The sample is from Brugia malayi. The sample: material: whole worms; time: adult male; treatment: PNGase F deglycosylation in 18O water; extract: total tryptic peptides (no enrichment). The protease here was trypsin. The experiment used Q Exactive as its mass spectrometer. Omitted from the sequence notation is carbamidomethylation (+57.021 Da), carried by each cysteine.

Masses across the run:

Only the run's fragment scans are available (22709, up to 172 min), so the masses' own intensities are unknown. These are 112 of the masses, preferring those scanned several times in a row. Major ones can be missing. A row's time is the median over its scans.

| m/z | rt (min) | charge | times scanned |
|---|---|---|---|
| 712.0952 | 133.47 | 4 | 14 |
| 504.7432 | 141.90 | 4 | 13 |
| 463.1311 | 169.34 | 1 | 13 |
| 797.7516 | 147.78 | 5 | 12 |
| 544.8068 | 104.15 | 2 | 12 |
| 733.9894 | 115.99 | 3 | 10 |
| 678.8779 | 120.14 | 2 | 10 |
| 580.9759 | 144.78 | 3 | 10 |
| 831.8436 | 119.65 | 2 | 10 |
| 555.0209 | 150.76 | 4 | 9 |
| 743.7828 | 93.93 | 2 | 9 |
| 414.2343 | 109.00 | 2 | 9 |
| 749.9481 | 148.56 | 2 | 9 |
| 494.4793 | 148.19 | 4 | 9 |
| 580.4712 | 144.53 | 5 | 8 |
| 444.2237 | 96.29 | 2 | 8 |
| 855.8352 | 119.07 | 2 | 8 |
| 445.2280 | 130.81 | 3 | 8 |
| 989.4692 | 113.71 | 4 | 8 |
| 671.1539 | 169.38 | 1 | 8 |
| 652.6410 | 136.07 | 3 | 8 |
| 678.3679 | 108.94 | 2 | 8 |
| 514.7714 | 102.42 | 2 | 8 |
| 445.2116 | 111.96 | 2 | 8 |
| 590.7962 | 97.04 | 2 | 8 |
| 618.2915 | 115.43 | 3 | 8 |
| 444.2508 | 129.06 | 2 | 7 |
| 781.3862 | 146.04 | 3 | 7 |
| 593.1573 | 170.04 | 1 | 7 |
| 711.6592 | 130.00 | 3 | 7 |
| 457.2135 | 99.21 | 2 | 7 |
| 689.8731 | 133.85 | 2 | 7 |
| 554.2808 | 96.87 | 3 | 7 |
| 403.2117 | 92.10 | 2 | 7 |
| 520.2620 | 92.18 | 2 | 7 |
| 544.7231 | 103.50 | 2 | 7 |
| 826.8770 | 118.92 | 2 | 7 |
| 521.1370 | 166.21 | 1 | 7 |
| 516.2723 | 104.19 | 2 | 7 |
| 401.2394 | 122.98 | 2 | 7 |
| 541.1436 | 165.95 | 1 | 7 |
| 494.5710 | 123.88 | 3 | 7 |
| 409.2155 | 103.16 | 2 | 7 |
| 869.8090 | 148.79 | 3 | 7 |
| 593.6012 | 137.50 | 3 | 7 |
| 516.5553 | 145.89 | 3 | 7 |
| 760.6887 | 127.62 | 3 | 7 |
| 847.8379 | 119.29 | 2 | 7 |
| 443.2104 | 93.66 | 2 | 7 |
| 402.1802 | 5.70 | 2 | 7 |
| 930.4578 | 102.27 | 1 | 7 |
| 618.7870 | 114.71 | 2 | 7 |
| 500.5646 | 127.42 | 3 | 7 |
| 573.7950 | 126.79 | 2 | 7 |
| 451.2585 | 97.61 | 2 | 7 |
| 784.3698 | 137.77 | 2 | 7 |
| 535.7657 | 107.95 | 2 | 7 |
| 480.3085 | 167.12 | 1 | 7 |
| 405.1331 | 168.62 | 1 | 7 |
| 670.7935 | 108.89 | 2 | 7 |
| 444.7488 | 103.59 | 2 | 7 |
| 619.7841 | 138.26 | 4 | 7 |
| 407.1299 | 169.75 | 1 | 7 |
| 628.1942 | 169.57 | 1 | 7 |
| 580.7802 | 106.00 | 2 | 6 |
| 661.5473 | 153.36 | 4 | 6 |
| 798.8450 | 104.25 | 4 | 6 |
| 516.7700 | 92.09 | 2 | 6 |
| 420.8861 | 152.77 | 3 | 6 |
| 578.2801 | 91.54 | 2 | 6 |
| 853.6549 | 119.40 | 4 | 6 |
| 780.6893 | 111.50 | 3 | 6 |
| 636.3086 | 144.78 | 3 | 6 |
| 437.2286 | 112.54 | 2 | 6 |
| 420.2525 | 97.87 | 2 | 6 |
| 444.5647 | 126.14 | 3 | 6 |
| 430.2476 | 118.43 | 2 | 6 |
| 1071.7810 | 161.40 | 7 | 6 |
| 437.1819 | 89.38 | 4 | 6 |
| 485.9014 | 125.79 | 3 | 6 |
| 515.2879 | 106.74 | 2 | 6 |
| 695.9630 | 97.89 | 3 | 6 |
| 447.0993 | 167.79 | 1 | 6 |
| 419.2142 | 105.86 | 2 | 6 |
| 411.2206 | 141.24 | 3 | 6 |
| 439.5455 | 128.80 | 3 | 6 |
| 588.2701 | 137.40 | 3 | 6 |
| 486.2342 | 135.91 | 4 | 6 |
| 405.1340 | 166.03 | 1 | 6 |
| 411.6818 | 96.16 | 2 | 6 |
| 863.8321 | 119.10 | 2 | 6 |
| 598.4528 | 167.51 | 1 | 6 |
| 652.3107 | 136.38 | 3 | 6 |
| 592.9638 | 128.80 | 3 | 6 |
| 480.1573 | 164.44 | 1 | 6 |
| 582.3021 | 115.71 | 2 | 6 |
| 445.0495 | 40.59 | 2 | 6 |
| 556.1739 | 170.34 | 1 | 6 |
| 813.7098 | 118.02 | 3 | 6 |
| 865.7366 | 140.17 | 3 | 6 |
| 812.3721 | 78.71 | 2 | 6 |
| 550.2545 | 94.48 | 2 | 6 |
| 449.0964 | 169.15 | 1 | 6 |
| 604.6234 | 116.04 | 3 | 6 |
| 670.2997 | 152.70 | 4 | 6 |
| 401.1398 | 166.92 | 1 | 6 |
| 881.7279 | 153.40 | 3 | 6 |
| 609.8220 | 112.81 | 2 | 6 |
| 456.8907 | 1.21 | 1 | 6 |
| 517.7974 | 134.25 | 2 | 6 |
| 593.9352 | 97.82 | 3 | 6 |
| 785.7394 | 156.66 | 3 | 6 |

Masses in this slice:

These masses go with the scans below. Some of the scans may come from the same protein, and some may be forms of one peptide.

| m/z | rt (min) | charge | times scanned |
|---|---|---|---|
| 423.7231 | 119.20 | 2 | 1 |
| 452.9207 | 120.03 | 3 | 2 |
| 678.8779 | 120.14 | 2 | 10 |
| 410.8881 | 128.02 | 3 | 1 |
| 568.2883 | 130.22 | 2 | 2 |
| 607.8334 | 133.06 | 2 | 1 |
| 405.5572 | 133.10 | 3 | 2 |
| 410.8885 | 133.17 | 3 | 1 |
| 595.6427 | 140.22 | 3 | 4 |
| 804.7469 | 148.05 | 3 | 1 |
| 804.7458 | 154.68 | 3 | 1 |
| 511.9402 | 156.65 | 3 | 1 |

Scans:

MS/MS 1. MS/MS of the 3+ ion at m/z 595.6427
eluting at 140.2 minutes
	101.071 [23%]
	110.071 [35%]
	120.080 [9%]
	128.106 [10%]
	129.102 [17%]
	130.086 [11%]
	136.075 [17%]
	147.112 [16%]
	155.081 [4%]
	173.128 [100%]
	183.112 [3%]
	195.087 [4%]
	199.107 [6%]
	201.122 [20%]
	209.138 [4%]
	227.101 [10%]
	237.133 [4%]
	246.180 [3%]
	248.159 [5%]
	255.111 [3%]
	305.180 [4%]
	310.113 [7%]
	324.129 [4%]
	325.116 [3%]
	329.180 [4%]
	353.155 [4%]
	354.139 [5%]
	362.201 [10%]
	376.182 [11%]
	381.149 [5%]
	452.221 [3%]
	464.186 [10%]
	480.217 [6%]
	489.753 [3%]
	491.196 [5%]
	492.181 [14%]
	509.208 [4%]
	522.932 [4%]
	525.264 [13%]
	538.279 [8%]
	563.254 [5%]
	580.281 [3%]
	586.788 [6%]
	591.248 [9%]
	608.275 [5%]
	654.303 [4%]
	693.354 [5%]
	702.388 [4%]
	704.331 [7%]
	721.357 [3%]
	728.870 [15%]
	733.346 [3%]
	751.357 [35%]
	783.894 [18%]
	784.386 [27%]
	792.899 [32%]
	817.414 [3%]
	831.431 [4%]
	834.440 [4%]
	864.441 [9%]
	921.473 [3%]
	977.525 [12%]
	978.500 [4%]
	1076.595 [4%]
Possible identities:
* TVQAGDHVLLPEYGGTK, probability 99%
Protein: 10 kDa heat shock protein, mitochondrial (Bm13879, A0A5S6PAT7)
What each peak is: imm Q = 101.071 | imm H = 110.071 | y1-H2O = 129.102 | y1-NH3 = 130.086 | imm Y = 136.075 | y1 = 147.112 | a2 = 173.128 | b2-H2O = 183.112 | PE-CO internal = 199.107 | b2 = 201.122 | HV-CO internal = 209.138 | PE internal = 227.101 | HV internal = 237.133 | y2 = 248.159 | y3 = 305.180 | GDH internal = 310.113 | b3 = 329.180 | y4 = 362.201 | y7²⁺ = 376.182 | AGDH internal = 381.149 | y5 = 525.264 | y6 = 654.303 | y13²⁺ = 693.354 | y14²⁺ = 728.870 | y7-H2O = 733.346 | y7 = 751.357 | y15-H2O²⁺ = 783.894 | y15-NH3²⁺ = 784.386 | y15²⁺ = 792.899 | y8 = 864.441 | b9 = 921.473 | y9 = 977.525 | y10 = 1076.595

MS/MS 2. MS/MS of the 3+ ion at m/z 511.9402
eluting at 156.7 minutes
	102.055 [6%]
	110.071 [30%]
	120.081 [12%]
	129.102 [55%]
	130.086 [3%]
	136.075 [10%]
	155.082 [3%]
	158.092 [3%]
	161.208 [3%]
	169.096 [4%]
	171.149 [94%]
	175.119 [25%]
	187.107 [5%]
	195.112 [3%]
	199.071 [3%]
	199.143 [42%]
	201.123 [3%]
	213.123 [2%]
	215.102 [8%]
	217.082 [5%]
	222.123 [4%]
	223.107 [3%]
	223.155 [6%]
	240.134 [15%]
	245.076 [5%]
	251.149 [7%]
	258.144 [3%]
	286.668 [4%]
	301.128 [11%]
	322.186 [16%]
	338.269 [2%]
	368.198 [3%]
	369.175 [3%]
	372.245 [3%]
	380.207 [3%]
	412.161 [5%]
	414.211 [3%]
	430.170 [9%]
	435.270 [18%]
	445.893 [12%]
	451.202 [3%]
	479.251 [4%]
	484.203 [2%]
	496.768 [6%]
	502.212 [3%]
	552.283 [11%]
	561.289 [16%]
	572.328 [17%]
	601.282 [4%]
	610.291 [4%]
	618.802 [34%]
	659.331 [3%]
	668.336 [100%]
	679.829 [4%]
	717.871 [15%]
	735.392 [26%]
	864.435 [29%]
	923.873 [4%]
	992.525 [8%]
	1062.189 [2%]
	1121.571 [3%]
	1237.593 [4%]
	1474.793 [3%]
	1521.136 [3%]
Possible identities:
* VVVDEKEYHIFR, probability 99%
Protein: 10 kDa heat shock protein, mitochondrial (Bm13879, A0A5S6PAT7)
What each peak is: imm E = 102.055 | imm H = 110.071 | imm F = 120.081 | imm Y = 136.075 | y1-NH3 = 158.092 | a2 = 171.149 | y1 = 175.119 | VD-CO internal = 187.107 | b2 = 199.143 | VD internal = 215.102 | DE-CO internal = 217.082 | HI-CO internal = 223.155 | EK-H2O internal = 240.134 | DE internal = 245.076 | HI internal = 251.149 | EK internal = 258.144 | y4²⁺ = 286.668 | YH internal = 301.128 | y2 = 322.186 | y5²⁺ = 368.198 | EYH-H2O internal = 412.161 | YHI internal = 414.211 | EYH internal = 430.170 | y3 = 435.270 | y10³⁺ = 445.893 | y7²⁺ = 496.768 | DEKE internal = 502.212 | y8-H2O²⁺ = 552.283 | y8²⁺ = 561.289 | y4 = 572.328 | y9-NH3²⁺ = 610.291 | y9²⁺ = 618.802 | y10-H2O²⁺ = 659.331 | y10²⁺ = 668.336 | y11²⁺ = 717.871 | y5 = 735.392 | y6 = 864.435 | y7 = 992.525 | y8 = 1121.571

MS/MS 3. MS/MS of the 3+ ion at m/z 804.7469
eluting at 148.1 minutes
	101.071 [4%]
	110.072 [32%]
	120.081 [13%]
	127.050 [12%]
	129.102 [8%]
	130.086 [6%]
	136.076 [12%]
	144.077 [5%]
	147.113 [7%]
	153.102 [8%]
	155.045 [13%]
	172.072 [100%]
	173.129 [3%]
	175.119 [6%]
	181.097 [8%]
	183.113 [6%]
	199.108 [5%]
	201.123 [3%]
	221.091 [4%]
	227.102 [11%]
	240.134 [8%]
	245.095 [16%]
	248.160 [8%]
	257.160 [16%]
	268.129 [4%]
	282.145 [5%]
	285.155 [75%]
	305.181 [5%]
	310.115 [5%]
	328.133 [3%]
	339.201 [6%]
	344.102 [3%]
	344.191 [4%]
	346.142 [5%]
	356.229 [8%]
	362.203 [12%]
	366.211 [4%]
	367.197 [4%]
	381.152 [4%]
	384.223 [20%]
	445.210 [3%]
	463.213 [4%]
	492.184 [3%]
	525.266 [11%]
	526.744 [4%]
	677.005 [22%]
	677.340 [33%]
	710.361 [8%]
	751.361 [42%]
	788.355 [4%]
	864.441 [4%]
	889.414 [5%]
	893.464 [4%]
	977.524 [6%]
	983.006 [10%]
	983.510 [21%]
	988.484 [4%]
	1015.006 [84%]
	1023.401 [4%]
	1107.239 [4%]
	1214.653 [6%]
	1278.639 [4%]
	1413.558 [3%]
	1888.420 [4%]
Relative to scan 1, the neutral mass is about 627.31 Da heavier. Shared peaks include that scan's y1, y2, y3, y4, y5, y7, y8 and y9.
Possible identities:
* GNLVPM(ox)TVQAGDHVLLPEYGGTK, probability 98%
Protein: 10 kDa heat shock protein, mitochondrial (Bm13879, A0A5S6PAT7)
What each peak is: imm Q = 101.071 | imm H = 110.072 | y1-H2O = 129.102 | y1-NH3 = 130.086 | imm Y = 136.076 | a2 = 144.077 | y1 = 147.113 | b2-NH3 = 155.045 | b2 = 172.072 | TV-CO internal = 173.129 | TV-H2O internal = 183.113 | PE-CO internal = 199.108 | TV internal = 201.123 | YG internal = 221.091 | PE internal = 227.102 | PM(ox) internal = 245.095 | y2 = 248.160 | a3 = 257.160 | b3-NH3 = 268.129 | b3 = 285.155 | y3 = 305.181 | GDH internal = 310.115 | PM(ox)T-H2O internal = 328.133 | y4-H2O = 344.191 | PM(ox)T internal = 346.142 | a4 = 356.229 | y4 = 362.203 | b4-H2O = 366.211 | b4-NH3 = 367.197 | AGDH internal = 381.152 | b4 = 384.223 | VPM(ox)T internal = 445.210 | y5 = 525.266 | y7 = 751.361 | y8 = 864.441 | y9 = 977.524 | y19-CH4SO²⁺ = 983.006 | y19-CH4SO²⁺ M+1 = 983.510 | y19²⁺ = 1015.006

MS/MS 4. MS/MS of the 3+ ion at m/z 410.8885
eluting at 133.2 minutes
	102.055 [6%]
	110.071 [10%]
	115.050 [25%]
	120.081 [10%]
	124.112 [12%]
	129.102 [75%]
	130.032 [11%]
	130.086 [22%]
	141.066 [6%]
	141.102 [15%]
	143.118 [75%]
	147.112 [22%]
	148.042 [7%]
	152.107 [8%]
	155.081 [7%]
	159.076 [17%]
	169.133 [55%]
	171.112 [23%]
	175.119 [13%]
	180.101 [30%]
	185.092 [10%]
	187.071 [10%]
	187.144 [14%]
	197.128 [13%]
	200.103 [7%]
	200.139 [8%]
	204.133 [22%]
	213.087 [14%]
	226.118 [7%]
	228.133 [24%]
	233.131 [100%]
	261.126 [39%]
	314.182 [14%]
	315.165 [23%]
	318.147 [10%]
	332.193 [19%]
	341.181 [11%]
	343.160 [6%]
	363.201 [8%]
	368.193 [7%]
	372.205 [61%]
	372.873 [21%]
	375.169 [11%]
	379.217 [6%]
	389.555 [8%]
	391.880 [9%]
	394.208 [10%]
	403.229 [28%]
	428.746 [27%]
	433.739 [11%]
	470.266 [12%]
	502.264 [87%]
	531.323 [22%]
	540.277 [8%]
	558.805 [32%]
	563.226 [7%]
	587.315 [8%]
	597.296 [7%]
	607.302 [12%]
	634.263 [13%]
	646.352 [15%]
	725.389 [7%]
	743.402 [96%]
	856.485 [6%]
Possible identities:
* GGIM(ox)IPDKAQGK, probability 99%
Protein: 10 kDa heat shock protein, mitochondrial (Bm13879, A0A5S6PAT7)
What each peak is: b2 = 115.050 | y1-H2O = 129.102 | y1-NH3 = 130.086 | GI-CO internal = 143.118 | y1 = 147.112 | GI internal = 171.112 | PD-CO internal = 185.092 | AQ internal = 200.103 | a3 = 200.139 | y2 = 204.133 | PD internal = 213.087 | b3 = 228.133 | IM(ox)-CO internal = 233.131 | IM(ox) internal = 261.126 | y3-H2O = 314.182 | y3-NH3 = 315.165 | GIM(ox) internal = 318.147 | y3 = 332.193 | PDK internal = 341.181 | y7-H2O²⁺ = 363.201 | y7²⁺ = 372.205 | y10³⁺ = 372.873 | b4 = 375.169 | precursor-CH4SO³⁺ = 389.555 | y11³⁺ = 391.880 | y4 = 403.229 | y8²⁺ = 428.746 | y9-CH4SO²⁺ = 470.266 | y9²⁺ = 502.264 | y5 = 531.323 | PDKAQ internal = 540.277 | y10²⁺ = 558.805 | y11²⁺ = 587.315 | PDKAQG internal = 597.296 | y6 = 646.352 | y7-H2O = 725.389 | y7 = 743.402 | y8 = 856.485

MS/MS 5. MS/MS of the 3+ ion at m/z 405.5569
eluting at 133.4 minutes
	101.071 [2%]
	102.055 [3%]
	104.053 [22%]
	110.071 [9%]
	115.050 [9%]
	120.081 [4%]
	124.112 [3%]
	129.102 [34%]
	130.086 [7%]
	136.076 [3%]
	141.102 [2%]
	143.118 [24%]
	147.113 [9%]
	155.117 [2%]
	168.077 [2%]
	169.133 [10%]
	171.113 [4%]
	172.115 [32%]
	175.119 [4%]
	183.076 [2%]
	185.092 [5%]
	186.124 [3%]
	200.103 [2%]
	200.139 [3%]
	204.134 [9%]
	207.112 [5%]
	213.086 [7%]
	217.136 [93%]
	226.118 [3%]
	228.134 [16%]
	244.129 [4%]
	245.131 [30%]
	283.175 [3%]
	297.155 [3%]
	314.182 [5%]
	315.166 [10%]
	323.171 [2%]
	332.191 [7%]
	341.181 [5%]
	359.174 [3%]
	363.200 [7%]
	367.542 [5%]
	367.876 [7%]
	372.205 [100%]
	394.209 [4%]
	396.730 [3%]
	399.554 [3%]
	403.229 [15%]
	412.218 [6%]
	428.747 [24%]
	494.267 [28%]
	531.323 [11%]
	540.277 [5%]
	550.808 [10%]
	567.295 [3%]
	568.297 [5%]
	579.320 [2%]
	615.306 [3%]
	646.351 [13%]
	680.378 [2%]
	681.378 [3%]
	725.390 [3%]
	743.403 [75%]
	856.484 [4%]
Compared with scan 4, the neutral mass is about 15.99 Da lighter. The peaks in common include that scan's y3, y4, y5, y6, y7, y7²⁺, y8 and y8²⁺. Shifted by that mass, divided by the ion's charge: that scan's b4 to 359.174, y9²⁺ to 494.267, y10²⁺ to 550.808, y10³⁺ to 367.542, y11²⁺ to 579.320.
Possible identities:
* GGIMIPDKAQGK, probability 99%
Protein: 10 kDa heat shock protein, mitochondrial (Bm13879, A0A5S6PAT7)
What each peak is: imm Q = 101.071 | imm M = 104.053 | b2 = 115.050 | y1-H2O = 129.102 | y1-NH3 = 130.086 | GI-CO internal = 143.118 | y1 = 147.113 | GI internal = 171.113 | PD-CO internal = 185.092 | y2-H2O = 186.124 | AQ internal = 200.103 | a3 = 200.139 | y2 = 204.134 | PD internal = 213.086 | IM-CO internal = 217.136 | b3 = 228.134 | DK internal = 244.129 | IM internal = 245.131 | y3-H2O = 314.182 | y3-NH3 = 315.166 | y3 = 332.191 | PDK internal = 341.181 | b4 = 359.174 | y7-H2O²⁺ = 363.200 | y10³⁺ = 367.542 | y10³⁺ M+1 = 367.876 | y7²⁺ = 372.205 | precursor-H2O³⁺ = 399.554 | y4 = 403.229 | PDKA internal = 412.218 | y8²⁺ = 428.747 | y9²⁺ = 494.267 | y5 = 531.323 | PDKAQ internal = 540.277 | y10²⁺ = 550.808 | y11²⁺ = 579.320 | y6 = 646.351 | y7-H2O = 725.390 | y7 = 743.403 | y8 = 856.484

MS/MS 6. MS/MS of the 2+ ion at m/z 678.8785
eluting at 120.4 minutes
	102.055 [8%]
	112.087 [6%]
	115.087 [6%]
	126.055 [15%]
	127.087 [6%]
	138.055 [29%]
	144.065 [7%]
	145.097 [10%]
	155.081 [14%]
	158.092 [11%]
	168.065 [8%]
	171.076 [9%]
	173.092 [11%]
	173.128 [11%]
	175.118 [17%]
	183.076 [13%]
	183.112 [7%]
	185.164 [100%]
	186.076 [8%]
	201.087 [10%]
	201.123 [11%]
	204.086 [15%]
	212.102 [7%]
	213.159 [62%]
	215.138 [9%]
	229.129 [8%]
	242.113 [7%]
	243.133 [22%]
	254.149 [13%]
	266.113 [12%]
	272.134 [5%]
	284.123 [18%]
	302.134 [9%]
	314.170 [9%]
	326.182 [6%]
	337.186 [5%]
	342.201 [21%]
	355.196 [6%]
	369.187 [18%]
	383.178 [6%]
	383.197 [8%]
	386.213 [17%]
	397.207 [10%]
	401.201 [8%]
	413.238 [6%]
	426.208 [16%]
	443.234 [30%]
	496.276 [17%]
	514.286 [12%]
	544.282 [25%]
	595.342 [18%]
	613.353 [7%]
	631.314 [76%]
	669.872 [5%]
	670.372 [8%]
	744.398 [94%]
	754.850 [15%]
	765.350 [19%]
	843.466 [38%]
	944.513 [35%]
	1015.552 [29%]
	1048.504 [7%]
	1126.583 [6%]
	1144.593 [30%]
Possible identities:
* VLEATVISTGPGGR, probability 99%
Protein: 10 kDa heat shock protein, mitochondrial (Bm13879, A0A5S6PAT7)
What each peak is: imm E = 102.055 | imm R-NH3 = 112.087 | GP-CO internal = 127.087 | AT-CO internal = 145.097 | GP internal = 155.081 | y1-NH3 = 158.092 | AT internal = 173.092 | TV-CO internal = 173.128 | y1 = 175.118 | EA-H2O internal = 183.076 | TV-H2O internal = 183.112 | a2 = 185.164 | EA internal = 201.087 | TV internal = 201.123 | GPG internal = 212.102 | b2 = 213.159 | LE-CO internal = 215.138 | LE internal = 243.133 | y3-NH3 = 272.134 | EAT-H2O internal = 284.123 | EAT internal = 302.134 | LEA internal = 314.170 | b3 = 342.201 | y4-NH3 = 369.187 | y4 = 386.213 | EATV internal = 401.201 | b4 = 413.238 | y5-NH3 = 426.208 | y5 = 443.234 | b5-H2O = 496.276 | b5 = 514.286 | y6 = 544.282 | b6-H2O = 595.342 | b6 = 613.353 | y7 = 631.314 | precursor-H2O²⁺ = 669.872 | precursor-H2O²⁺ M+1 = 670.372 | y8 = 744.398 | y9 = 843.466 | y10 = 944.513 | y11 = 1015.552 | y12-H2O = 1126.583 | y12 = 1144.593

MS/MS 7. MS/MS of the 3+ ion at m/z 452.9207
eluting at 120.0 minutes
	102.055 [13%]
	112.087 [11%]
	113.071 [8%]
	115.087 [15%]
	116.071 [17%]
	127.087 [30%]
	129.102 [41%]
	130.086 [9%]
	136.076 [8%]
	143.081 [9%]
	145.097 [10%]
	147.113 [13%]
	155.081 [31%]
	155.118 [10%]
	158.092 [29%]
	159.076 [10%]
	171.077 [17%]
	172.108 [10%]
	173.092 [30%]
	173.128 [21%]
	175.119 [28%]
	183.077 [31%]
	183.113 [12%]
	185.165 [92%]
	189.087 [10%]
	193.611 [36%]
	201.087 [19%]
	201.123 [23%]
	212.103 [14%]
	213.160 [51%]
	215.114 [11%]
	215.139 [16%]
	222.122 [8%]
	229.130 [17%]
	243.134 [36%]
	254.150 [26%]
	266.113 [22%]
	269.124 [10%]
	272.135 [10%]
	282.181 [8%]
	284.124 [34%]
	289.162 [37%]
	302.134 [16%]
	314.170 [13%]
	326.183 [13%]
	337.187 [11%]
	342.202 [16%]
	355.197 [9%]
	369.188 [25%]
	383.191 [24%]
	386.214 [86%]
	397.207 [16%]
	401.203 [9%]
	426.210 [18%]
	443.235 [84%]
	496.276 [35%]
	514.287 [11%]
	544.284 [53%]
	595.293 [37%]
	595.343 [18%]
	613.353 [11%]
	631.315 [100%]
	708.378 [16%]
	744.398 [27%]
Same neutral mass as scan 6, at another charge and at about the same time. Shared peaks include that scan's b5, b6, y1, y4, y5, y6, y7 and y8.
Possible identities:
* VLEATVISTGPGGR, probability 99%
Protein: 10 kDa heat shock protein, mitochondrial (Bm13879, A0A5S6PAT7)
What each peak is: imm E = 102.055 | imm R-NH3 = 112.087 | GP-CO internal = 127.087 | AT-CO internal = 145.097 | GP internal = 155.081 | y1-NH3 = 158.092 | TG internal = 159.076 | ST-H2O internal = 171.077 | AT internal = 173.092 | TV-CO internal = 173.128 | y1 = 175.119 | EA-H2O internal = 183.077 | TV-H2O internal = 183.113 | a2 = 185.165 | ST internal = 189.087 | y4²⁺ = 193.611 | EA internal = 201.087 | TV internal = 201.123 | GPG internal = 212.103 | b2 = 213.160 | y2-NH3 = 215.114 | LE-CO internal = 215.139 | y5²⁺ = 222.122 | LE internal = 243.134 | GPGG internal = 269.124 | y3-NH3 = 272.135 | EAT-H2O internal = 284.124 | y3 = 289.162 | EAT internal = 302.134 | LEA internal = 314.170 | b3 = 342.202 | y4-NH3 = 369.188 | y4 = 386.214 | EATV internal = 401.203 | y5-NH3 = 426.210 | y5 = 443.235 | b5-H2O = 496.276 | b5 = 514.287 | y6 = 544.284 | b6-H2O = 595.343 | b6 = 613.353 | y7 = 631.315 | y8 = 744.398

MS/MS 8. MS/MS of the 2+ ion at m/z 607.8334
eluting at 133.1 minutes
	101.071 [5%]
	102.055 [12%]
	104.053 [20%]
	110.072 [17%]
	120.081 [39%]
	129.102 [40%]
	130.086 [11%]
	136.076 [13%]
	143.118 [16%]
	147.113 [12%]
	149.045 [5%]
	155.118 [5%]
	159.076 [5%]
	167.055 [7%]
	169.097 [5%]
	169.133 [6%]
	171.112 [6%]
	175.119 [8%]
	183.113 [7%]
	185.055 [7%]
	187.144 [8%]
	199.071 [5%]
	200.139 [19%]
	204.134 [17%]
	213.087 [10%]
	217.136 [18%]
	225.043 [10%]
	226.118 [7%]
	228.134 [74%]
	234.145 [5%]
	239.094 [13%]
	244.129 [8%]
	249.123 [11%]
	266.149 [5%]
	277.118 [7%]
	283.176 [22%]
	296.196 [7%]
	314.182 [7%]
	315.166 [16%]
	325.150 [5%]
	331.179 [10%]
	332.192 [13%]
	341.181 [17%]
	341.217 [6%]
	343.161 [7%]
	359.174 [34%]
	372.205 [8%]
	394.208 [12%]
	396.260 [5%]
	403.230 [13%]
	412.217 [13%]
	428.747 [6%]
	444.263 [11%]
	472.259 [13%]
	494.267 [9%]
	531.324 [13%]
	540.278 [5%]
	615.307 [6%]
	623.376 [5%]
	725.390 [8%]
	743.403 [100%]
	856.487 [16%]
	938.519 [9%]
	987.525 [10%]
Same neutral mass as scan 5, in a different charge state and at about the same time. Recurring here: that scan's y3, y4, y5, y7, y7²⁺, y8, y8²⁺ and y9²⁺.
Possible identities:
* GGIMIPDKAQGK, probability 99%
Protein: 10 kDa heat shock protein, mitochondrial (Bm13879, A0A5S6PAT7)
What each peak is: imm Q = 101.071 | imm M = 104.053 | y1-H2O = 129.102 | y1-NH3 = 130.086 | GI-CO internal = 143.118 | y1 = 147.113 | GI internal = 171.112 | a3 = 200.139 | y2 = 204.134 | PD internal = 213.087 | b3 = 228.134 | DK internal = 244.129 | y3-H2O = 314.182 | y3-NH3 = 315.166 | a4 = 331.179 | y3 = 332.192 | PDK internal = 341.181 | b4 = 359.174 | y7²⁺ = 372.205 | y4 = 403.230 | PDKA internal = 412.217 | y8²⁺ = 428.747 | a5 = 444.263 | b5 = 472.259 | y9²⁺ = 494.267 | y5 = 531.324 | PDKAQ internal = 540.278 | y7-H2O = 725.390 | y7 = 743.403 | y8 = 856.487 | y9 = 987.525

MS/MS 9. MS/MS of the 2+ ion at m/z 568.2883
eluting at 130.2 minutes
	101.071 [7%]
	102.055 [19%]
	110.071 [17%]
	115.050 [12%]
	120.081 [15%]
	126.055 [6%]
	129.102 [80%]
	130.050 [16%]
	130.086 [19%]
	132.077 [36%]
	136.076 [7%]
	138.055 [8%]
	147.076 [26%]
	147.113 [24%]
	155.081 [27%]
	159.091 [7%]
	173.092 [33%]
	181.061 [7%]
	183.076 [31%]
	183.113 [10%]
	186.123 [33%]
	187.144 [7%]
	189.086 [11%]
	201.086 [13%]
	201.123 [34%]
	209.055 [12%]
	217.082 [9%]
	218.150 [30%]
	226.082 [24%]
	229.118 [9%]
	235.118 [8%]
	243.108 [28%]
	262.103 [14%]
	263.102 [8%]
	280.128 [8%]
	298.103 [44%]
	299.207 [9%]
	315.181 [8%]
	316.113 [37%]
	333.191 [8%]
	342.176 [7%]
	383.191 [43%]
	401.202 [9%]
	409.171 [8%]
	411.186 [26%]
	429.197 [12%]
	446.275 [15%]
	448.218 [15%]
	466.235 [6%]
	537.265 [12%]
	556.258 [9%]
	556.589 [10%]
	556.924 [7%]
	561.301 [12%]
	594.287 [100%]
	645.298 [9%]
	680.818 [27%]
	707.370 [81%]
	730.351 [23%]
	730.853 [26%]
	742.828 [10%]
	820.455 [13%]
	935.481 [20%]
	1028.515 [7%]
Possible identities:
* EADILGKFDQ, probability 90%
Protein: 10 kDa heat shock protein, mitochondrial (Bm13879, A0A5S6PAT7)
What each peak is: imm Q = 101.071 | a1 = 102.055 | imm F = 120.081 | y1-NH3 = 130.050 | y1 = 147.076 | a2 = 173.092 | b2-H2O = 183.076 | GK internal = 186.123 | b2 = 201.086 | DI-CO internal = 201.123 | DI internal = 229.118 | y2 = 262.103 | FD internal = 263.102 | b3-H2O = 298.103 | LGK internal = 299.207 | b3 = 316.113 | GKF internal = 333.191 | a4 = 401.202 | y3 = 409.171 | b4-H2O = 411.186 | b4 = 429.197 | LGKF internal = 446.275 | GKFD internal = 448.218 | y4 = 537.265 | y5 = 594.287 | y6 = 707.370 | y7 = 820.455 | y8 = 935.481

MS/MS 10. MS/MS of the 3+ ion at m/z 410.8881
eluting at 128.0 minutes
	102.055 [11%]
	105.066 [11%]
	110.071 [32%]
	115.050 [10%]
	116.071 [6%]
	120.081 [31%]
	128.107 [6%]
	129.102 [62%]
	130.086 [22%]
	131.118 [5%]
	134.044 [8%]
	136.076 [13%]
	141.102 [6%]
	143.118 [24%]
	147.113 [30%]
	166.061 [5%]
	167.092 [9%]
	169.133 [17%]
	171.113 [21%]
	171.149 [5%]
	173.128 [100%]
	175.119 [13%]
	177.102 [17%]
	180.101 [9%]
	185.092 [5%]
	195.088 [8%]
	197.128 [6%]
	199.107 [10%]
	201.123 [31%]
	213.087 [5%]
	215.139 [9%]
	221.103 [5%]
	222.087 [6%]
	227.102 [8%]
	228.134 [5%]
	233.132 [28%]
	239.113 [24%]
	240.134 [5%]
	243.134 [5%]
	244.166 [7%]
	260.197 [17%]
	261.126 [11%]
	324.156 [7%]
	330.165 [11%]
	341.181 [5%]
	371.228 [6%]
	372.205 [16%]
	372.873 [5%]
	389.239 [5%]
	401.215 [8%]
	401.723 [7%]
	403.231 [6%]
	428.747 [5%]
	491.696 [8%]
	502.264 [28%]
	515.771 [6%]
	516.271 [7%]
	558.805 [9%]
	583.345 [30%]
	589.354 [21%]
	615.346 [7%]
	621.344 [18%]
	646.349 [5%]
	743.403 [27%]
The same precursor as scan 4, but 5 min earlier. The peaks in common include that scan's y4, y6, y7, y7²⁺, y8²⁺, y9²⁺, y10²⁺ and y10³⁺.
Possible identities:
* GGIM(ox)IPDKAQGK, probability 99%
Protein: 10 kDa heat shock protein, mitochondrial (Bm13879, A0A5S6PAT7)
What each peak is: b2 = 115.050 | y1-H2O = 129.102 | y1-NH3 = 130.086 | y1 = 147.113 | b3 = 228.134 | y7²⁺ = 372.205 | y10³⁺ = 372.873 | y4 = 403.231 | y8²⁺ = 428.747 | y9²⁺ = 502.264 | y10²⁺ = 558.805 | y6 = 646.349 | y7 = 743.403

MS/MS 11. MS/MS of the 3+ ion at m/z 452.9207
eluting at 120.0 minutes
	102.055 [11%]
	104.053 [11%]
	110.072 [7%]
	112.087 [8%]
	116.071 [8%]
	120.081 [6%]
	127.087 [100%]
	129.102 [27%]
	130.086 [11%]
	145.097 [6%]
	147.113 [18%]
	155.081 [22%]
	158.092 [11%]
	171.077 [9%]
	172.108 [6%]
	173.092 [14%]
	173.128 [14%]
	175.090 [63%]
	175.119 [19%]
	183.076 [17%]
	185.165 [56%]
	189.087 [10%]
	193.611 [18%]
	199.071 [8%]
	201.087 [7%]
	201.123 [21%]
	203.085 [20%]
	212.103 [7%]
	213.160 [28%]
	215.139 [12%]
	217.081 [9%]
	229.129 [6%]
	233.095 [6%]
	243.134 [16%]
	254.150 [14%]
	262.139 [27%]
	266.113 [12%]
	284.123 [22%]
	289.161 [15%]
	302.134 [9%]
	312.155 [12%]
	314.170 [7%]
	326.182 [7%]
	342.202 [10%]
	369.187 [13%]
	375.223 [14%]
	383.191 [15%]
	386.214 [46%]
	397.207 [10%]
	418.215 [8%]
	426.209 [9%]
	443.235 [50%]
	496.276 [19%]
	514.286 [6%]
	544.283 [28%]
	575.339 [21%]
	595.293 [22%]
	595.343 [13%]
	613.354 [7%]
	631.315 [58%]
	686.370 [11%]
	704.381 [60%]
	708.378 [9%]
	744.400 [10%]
The same precursor as scan 7 and at about the same time. Shared peaks include scan 7's y1, y3, y4, y4²⁺, y5, y6, y7 and y8.
Possible identities:
* VLEATVISTGPGGR, probability 99%
Protein: 10 kDa heat shock protein, mitochondrial (Bm13879, A0A5S6PAT7)
What each peak is: imm E = 102.055 | imm R-NH3 = 112.087 | y1-NH3 = 158.092 | y1 = 175.119 | a2 = 185.165 | y4²⁺ = 193.611 | GPG internal = 212.103 | b2 = 213.160 | EAT-H2O internal = 284.123 | y3 = 289.161 | EAT internal = 302.134 | LEA internal = 314.170 | b3 = 342.202 | y4-NH3 = 369.187 | y4 = 386.214 | y5-NH3 = 426.209 | y5 = 443.235 | b5-H2O = 496.276 | b5 = 514.286 | y6 = 544.283 | b6-H2O = 595.343 | b6 = 613.354 | y7 = 631.315 | y8 = 744.400

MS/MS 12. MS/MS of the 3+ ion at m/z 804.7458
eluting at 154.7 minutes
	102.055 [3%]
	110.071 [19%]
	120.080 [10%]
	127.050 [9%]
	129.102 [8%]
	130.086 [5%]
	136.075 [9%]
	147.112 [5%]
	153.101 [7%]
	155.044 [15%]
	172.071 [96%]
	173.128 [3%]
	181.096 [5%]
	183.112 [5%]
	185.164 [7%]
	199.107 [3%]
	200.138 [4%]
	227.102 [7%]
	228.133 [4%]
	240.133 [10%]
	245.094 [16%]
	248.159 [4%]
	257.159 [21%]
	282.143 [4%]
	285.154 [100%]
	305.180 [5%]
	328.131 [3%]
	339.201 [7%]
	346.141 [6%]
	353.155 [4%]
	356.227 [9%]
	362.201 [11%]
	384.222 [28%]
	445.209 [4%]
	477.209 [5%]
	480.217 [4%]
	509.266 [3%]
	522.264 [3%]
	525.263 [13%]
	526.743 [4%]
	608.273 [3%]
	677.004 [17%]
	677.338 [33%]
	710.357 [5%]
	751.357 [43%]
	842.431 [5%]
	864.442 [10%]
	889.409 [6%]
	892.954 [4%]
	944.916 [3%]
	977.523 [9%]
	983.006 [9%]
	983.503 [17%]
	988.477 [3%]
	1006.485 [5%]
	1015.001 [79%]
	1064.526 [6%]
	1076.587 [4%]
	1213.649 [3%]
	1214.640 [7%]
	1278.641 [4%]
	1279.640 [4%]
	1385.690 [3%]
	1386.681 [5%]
Same precursor as scan 3, but 7 min later. Recurring here: that scan's y2, y3, y4, y5, y7, y8, y9 and y19²⁺.
Possible identities:
* GNLVPM(ox)TVQAGDHVLLPEYGGTK, probability 99%
Protein: 10 kDa heat shock protein, mitochondrial (Bm13879, A0A5S6PAT7)
What each peak is: imm E = 102.055 | imm H = 110.071 | y1-H2O = 129.102 | y1-NH3 = 130.086 | imm Y = 136.075 | y1 = 147.112 | b2-NH3 = 155.044 | b2 = 172.071 | PE-CO internal = 199.107 | NL-CO internal = 200.138 | PE internal = 227.102 | NL internal = 228.133 | PM(ox) internal = 245.094 | y2 = 248.159 | a3 = 257.159 | b3 = 285.154 | y3 = 305.180 | PM(ox)T-H2O internal = 328.131 | PM(ox)T internal = 346.141 | a4 = 356.227 | y4 = 362.201 | b4 = 384.222 | VPM(ox)T internal = 445.209 | y5 = 525.263 | y7 = 751.357 | y16²⁺ = 842.431 | y8 = 864.442 | y17²⁺ = 892.954 | y9 = 977.523 | y19-CH4SO²⁺ = 983.006 | y19-CH4SO²⁺ M+1 = 983.503 | y19-NH3²⁺ = 1006.485 | y19²⁺ = 1015.001 | y20²⁺ = 1064.526 | y10 = 1076.587 | y11 = 1213.649 | y13 = 1385.690

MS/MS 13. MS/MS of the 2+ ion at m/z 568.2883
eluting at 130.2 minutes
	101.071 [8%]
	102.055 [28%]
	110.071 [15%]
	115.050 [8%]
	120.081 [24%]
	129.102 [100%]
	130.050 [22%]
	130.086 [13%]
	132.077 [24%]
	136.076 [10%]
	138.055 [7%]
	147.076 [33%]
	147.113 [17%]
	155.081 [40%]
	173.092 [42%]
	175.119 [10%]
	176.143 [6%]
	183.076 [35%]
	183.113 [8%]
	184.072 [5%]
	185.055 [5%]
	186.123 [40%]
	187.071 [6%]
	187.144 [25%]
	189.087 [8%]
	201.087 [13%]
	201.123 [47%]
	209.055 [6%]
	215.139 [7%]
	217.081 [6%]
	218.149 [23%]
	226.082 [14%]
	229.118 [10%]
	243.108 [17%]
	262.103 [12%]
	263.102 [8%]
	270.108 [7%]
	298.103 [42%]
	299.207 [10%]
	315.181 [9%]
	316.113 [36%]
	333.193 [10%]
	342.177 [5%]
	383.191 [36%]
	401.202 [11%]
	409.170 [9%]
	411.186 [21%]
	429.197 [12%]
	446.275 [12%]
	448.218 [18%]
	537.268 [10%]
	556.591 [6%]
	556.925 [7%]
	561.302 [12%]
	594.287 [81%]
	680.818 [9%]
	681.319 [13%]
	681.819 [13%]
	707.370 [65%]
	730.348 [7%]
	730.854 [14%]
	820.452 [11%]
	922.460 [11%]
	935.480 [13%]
Same precursor as scan 9 and at about the same time. The peaks in common include scan 9's y1, y2, y3, y4, y5, y6, y7 and y8.
Possible identities:
* EADILGKFDQ, probability 90%
Protein: 10 kDa heat shock protein, mitochondrial (Bm13879, A0A5S6PAT7)
What each peak is: imm Q = 101.071 | a1 = 102.055 | imm F = 120.081 | y1-NH3 = 130.050 | y1 = 147.076 | a2 = 173.092 | b2-H2O = 183.076 | GK internal = 186.123 | AD internal = 187.071 | b2 = 201.087 | DI-CO internal = 201.123 | DI internal = 229.118 | y2 = 262.103 | FD internal = 263.102 | b3-H2O = 298.103 | LGK internal = 299.207 | b3 = 316.113 | GKF internal = 333.193 | a4 = 401.202 | y3 = 409.170 | b4-H2O = 411.186 | b4 = 429.197 | LGKF internal = 446.275 | GKFD internal = 448.218 | y4 = 537.268 | y5 = 594.287 | y6 = 707.370 | y7 = 820.452 | y8 = 935.480

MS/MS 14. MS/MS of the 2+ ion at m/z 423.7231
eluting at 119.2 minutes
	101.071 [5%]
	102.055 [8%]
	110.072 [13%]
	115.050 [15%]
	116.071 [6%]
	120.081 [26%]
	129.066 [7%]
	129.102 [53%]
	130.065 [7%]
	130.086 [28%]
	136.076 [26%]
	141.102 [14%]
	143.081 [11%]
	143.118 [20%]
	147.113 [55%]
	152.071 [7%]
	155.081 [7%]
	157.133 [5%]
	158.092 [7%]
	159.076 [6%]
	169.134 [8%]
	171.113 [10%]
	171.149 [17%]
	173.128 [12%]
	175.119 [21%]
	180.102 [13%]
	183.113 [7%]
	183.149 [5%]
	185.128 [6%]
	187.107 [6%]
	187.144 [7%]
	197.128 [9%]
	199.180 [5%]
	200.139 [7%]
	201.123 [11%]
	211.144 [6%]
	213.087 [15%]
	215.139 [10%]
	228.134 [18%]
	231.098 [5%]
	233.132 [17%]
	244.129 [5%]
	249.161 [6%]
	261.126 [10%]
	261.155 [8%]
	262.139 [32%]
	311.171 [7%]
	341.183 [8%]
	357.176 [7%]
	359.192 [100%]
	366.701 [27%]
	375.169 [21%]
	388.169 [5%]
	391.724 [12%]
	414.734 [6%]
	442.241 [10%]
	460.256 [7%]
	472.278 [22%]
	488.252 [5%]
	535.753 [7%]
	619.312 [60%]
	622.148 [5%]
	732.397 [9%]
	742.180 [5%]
Compared with scan 10, the neutral mass is about 384.21 Da lighter. Shared peaks include that scan's b2, b3 and y1. Moved by the same mass, divided by the ion's charge: that scan's y6 to 262.139 (y2 here), y7 to 359.192 (y3 here), y10²⁺ to 366.701 (y6²⁺ here).
Possible identities:
* GGIM(ox)IPDK, probability 99%
Protein: 10 kDa heat shock protein, mitochondrial (Bm13879, A0A5S6PAT7)
What each peak is: b2 = 115.050 | y1-H2O = 129.102 | y1-NH3 = 130.086 | GI-CO internal = 143.118 | y1 = 147.113 | GI internal = 171.113 | IP-CO internal = 183.149 | a3 = 200.139 | IP internal = 211.144 | PD internal = 213.087 | b3 = 228.134 | IM(ox)-CO internal = 233.132 | y2-H2O = 244.129 | IM(ox) internal = 261.126 | y2 = 262.139 | b4-CH4SO = 311.171 | y3-H2O = 341.183 | y3 = 359.192 | y6²⁺ = 366.701 | b4 = 375.169 | precursor-CH4SO²⁺ = 391.724 | a5 = 460.256 | y4 = 472.278 | b5 = 488.252 | y5 = 619.312 | y6 = 732.397

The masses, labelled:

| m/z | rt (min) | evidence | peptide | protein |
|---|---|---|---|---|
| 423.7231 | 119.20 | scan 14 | GGIM(ox)IPDK | 10 kDa heat shock protein, mitochondrial (A0A5S6PAT7) |
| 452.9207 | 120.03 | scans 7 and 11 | VLEATVISTGPGGR | 10 kDa heat shock protein, mitochondrial (A0A5S6PAT7) |
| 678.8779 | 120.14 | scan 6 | VLEATVISTGPGGR | 10 kDa heat shock protein, mitochondrial (A0A5S6PAT7) |
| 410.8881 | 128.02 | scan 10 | GGIM(ox)IPDKAQGK | 10 kDa heat shock protein, mitochondrial (A0A5S6PAT7) |
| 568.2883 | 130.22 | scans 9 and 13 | EADILGKFDQ | 10 kDa heat shock protein, mitochondrial (A0A5S6PAT7) |
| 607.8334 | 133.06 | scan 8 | GGIMIPDKAQGK | 10 kDa heat shock protein, mitochondrial (A0A5S6PAT7) |
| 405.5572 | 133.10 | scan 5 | GGIMIPDKAQGK | 10 kDa heat shock protein, mitochondrial (A0A5S6PAT7) |
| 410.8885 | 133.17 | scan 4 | GGIM(ox)IPDKAQGK | 10 kDa heat shock protein, mitochondrial (A0A5S6PAT7) |
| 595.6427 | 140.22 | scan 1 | TVQAGDHVLLPEYGGTK | 10 kDa heat shock protein, mitochondrial (A0A5S6PAT7) |
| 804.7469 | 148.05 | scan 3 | GNLVPM(ox)TVQAGDHVLLPEYGGTK | 10 kDa heat shock protein, mitochondrial (A0A5S6PAT7) |
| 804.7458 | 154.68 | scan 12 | GNLVPM(ox)TVQAGDHVLLPEYGGTK | 10 kDa heat shock protein, mitochondrial (A0A5S6PAT7) |
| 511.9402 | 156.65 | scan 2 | VVVDEKEYHIFR | 10 kDa heat shock protein, mitochondrial (A0A5S6PAT7) |

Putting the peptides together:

- Scans 1, 2, 3, 4, 5, 6, 7, 8, 9, 10, 11, 12, 13 and 14: 7 peptides of 10 kDa heat shock protein, mitochondrial (Bm13879, A0A5S6PAT7). These scans cover residues 38-63 and 67-111 of its 111 residues.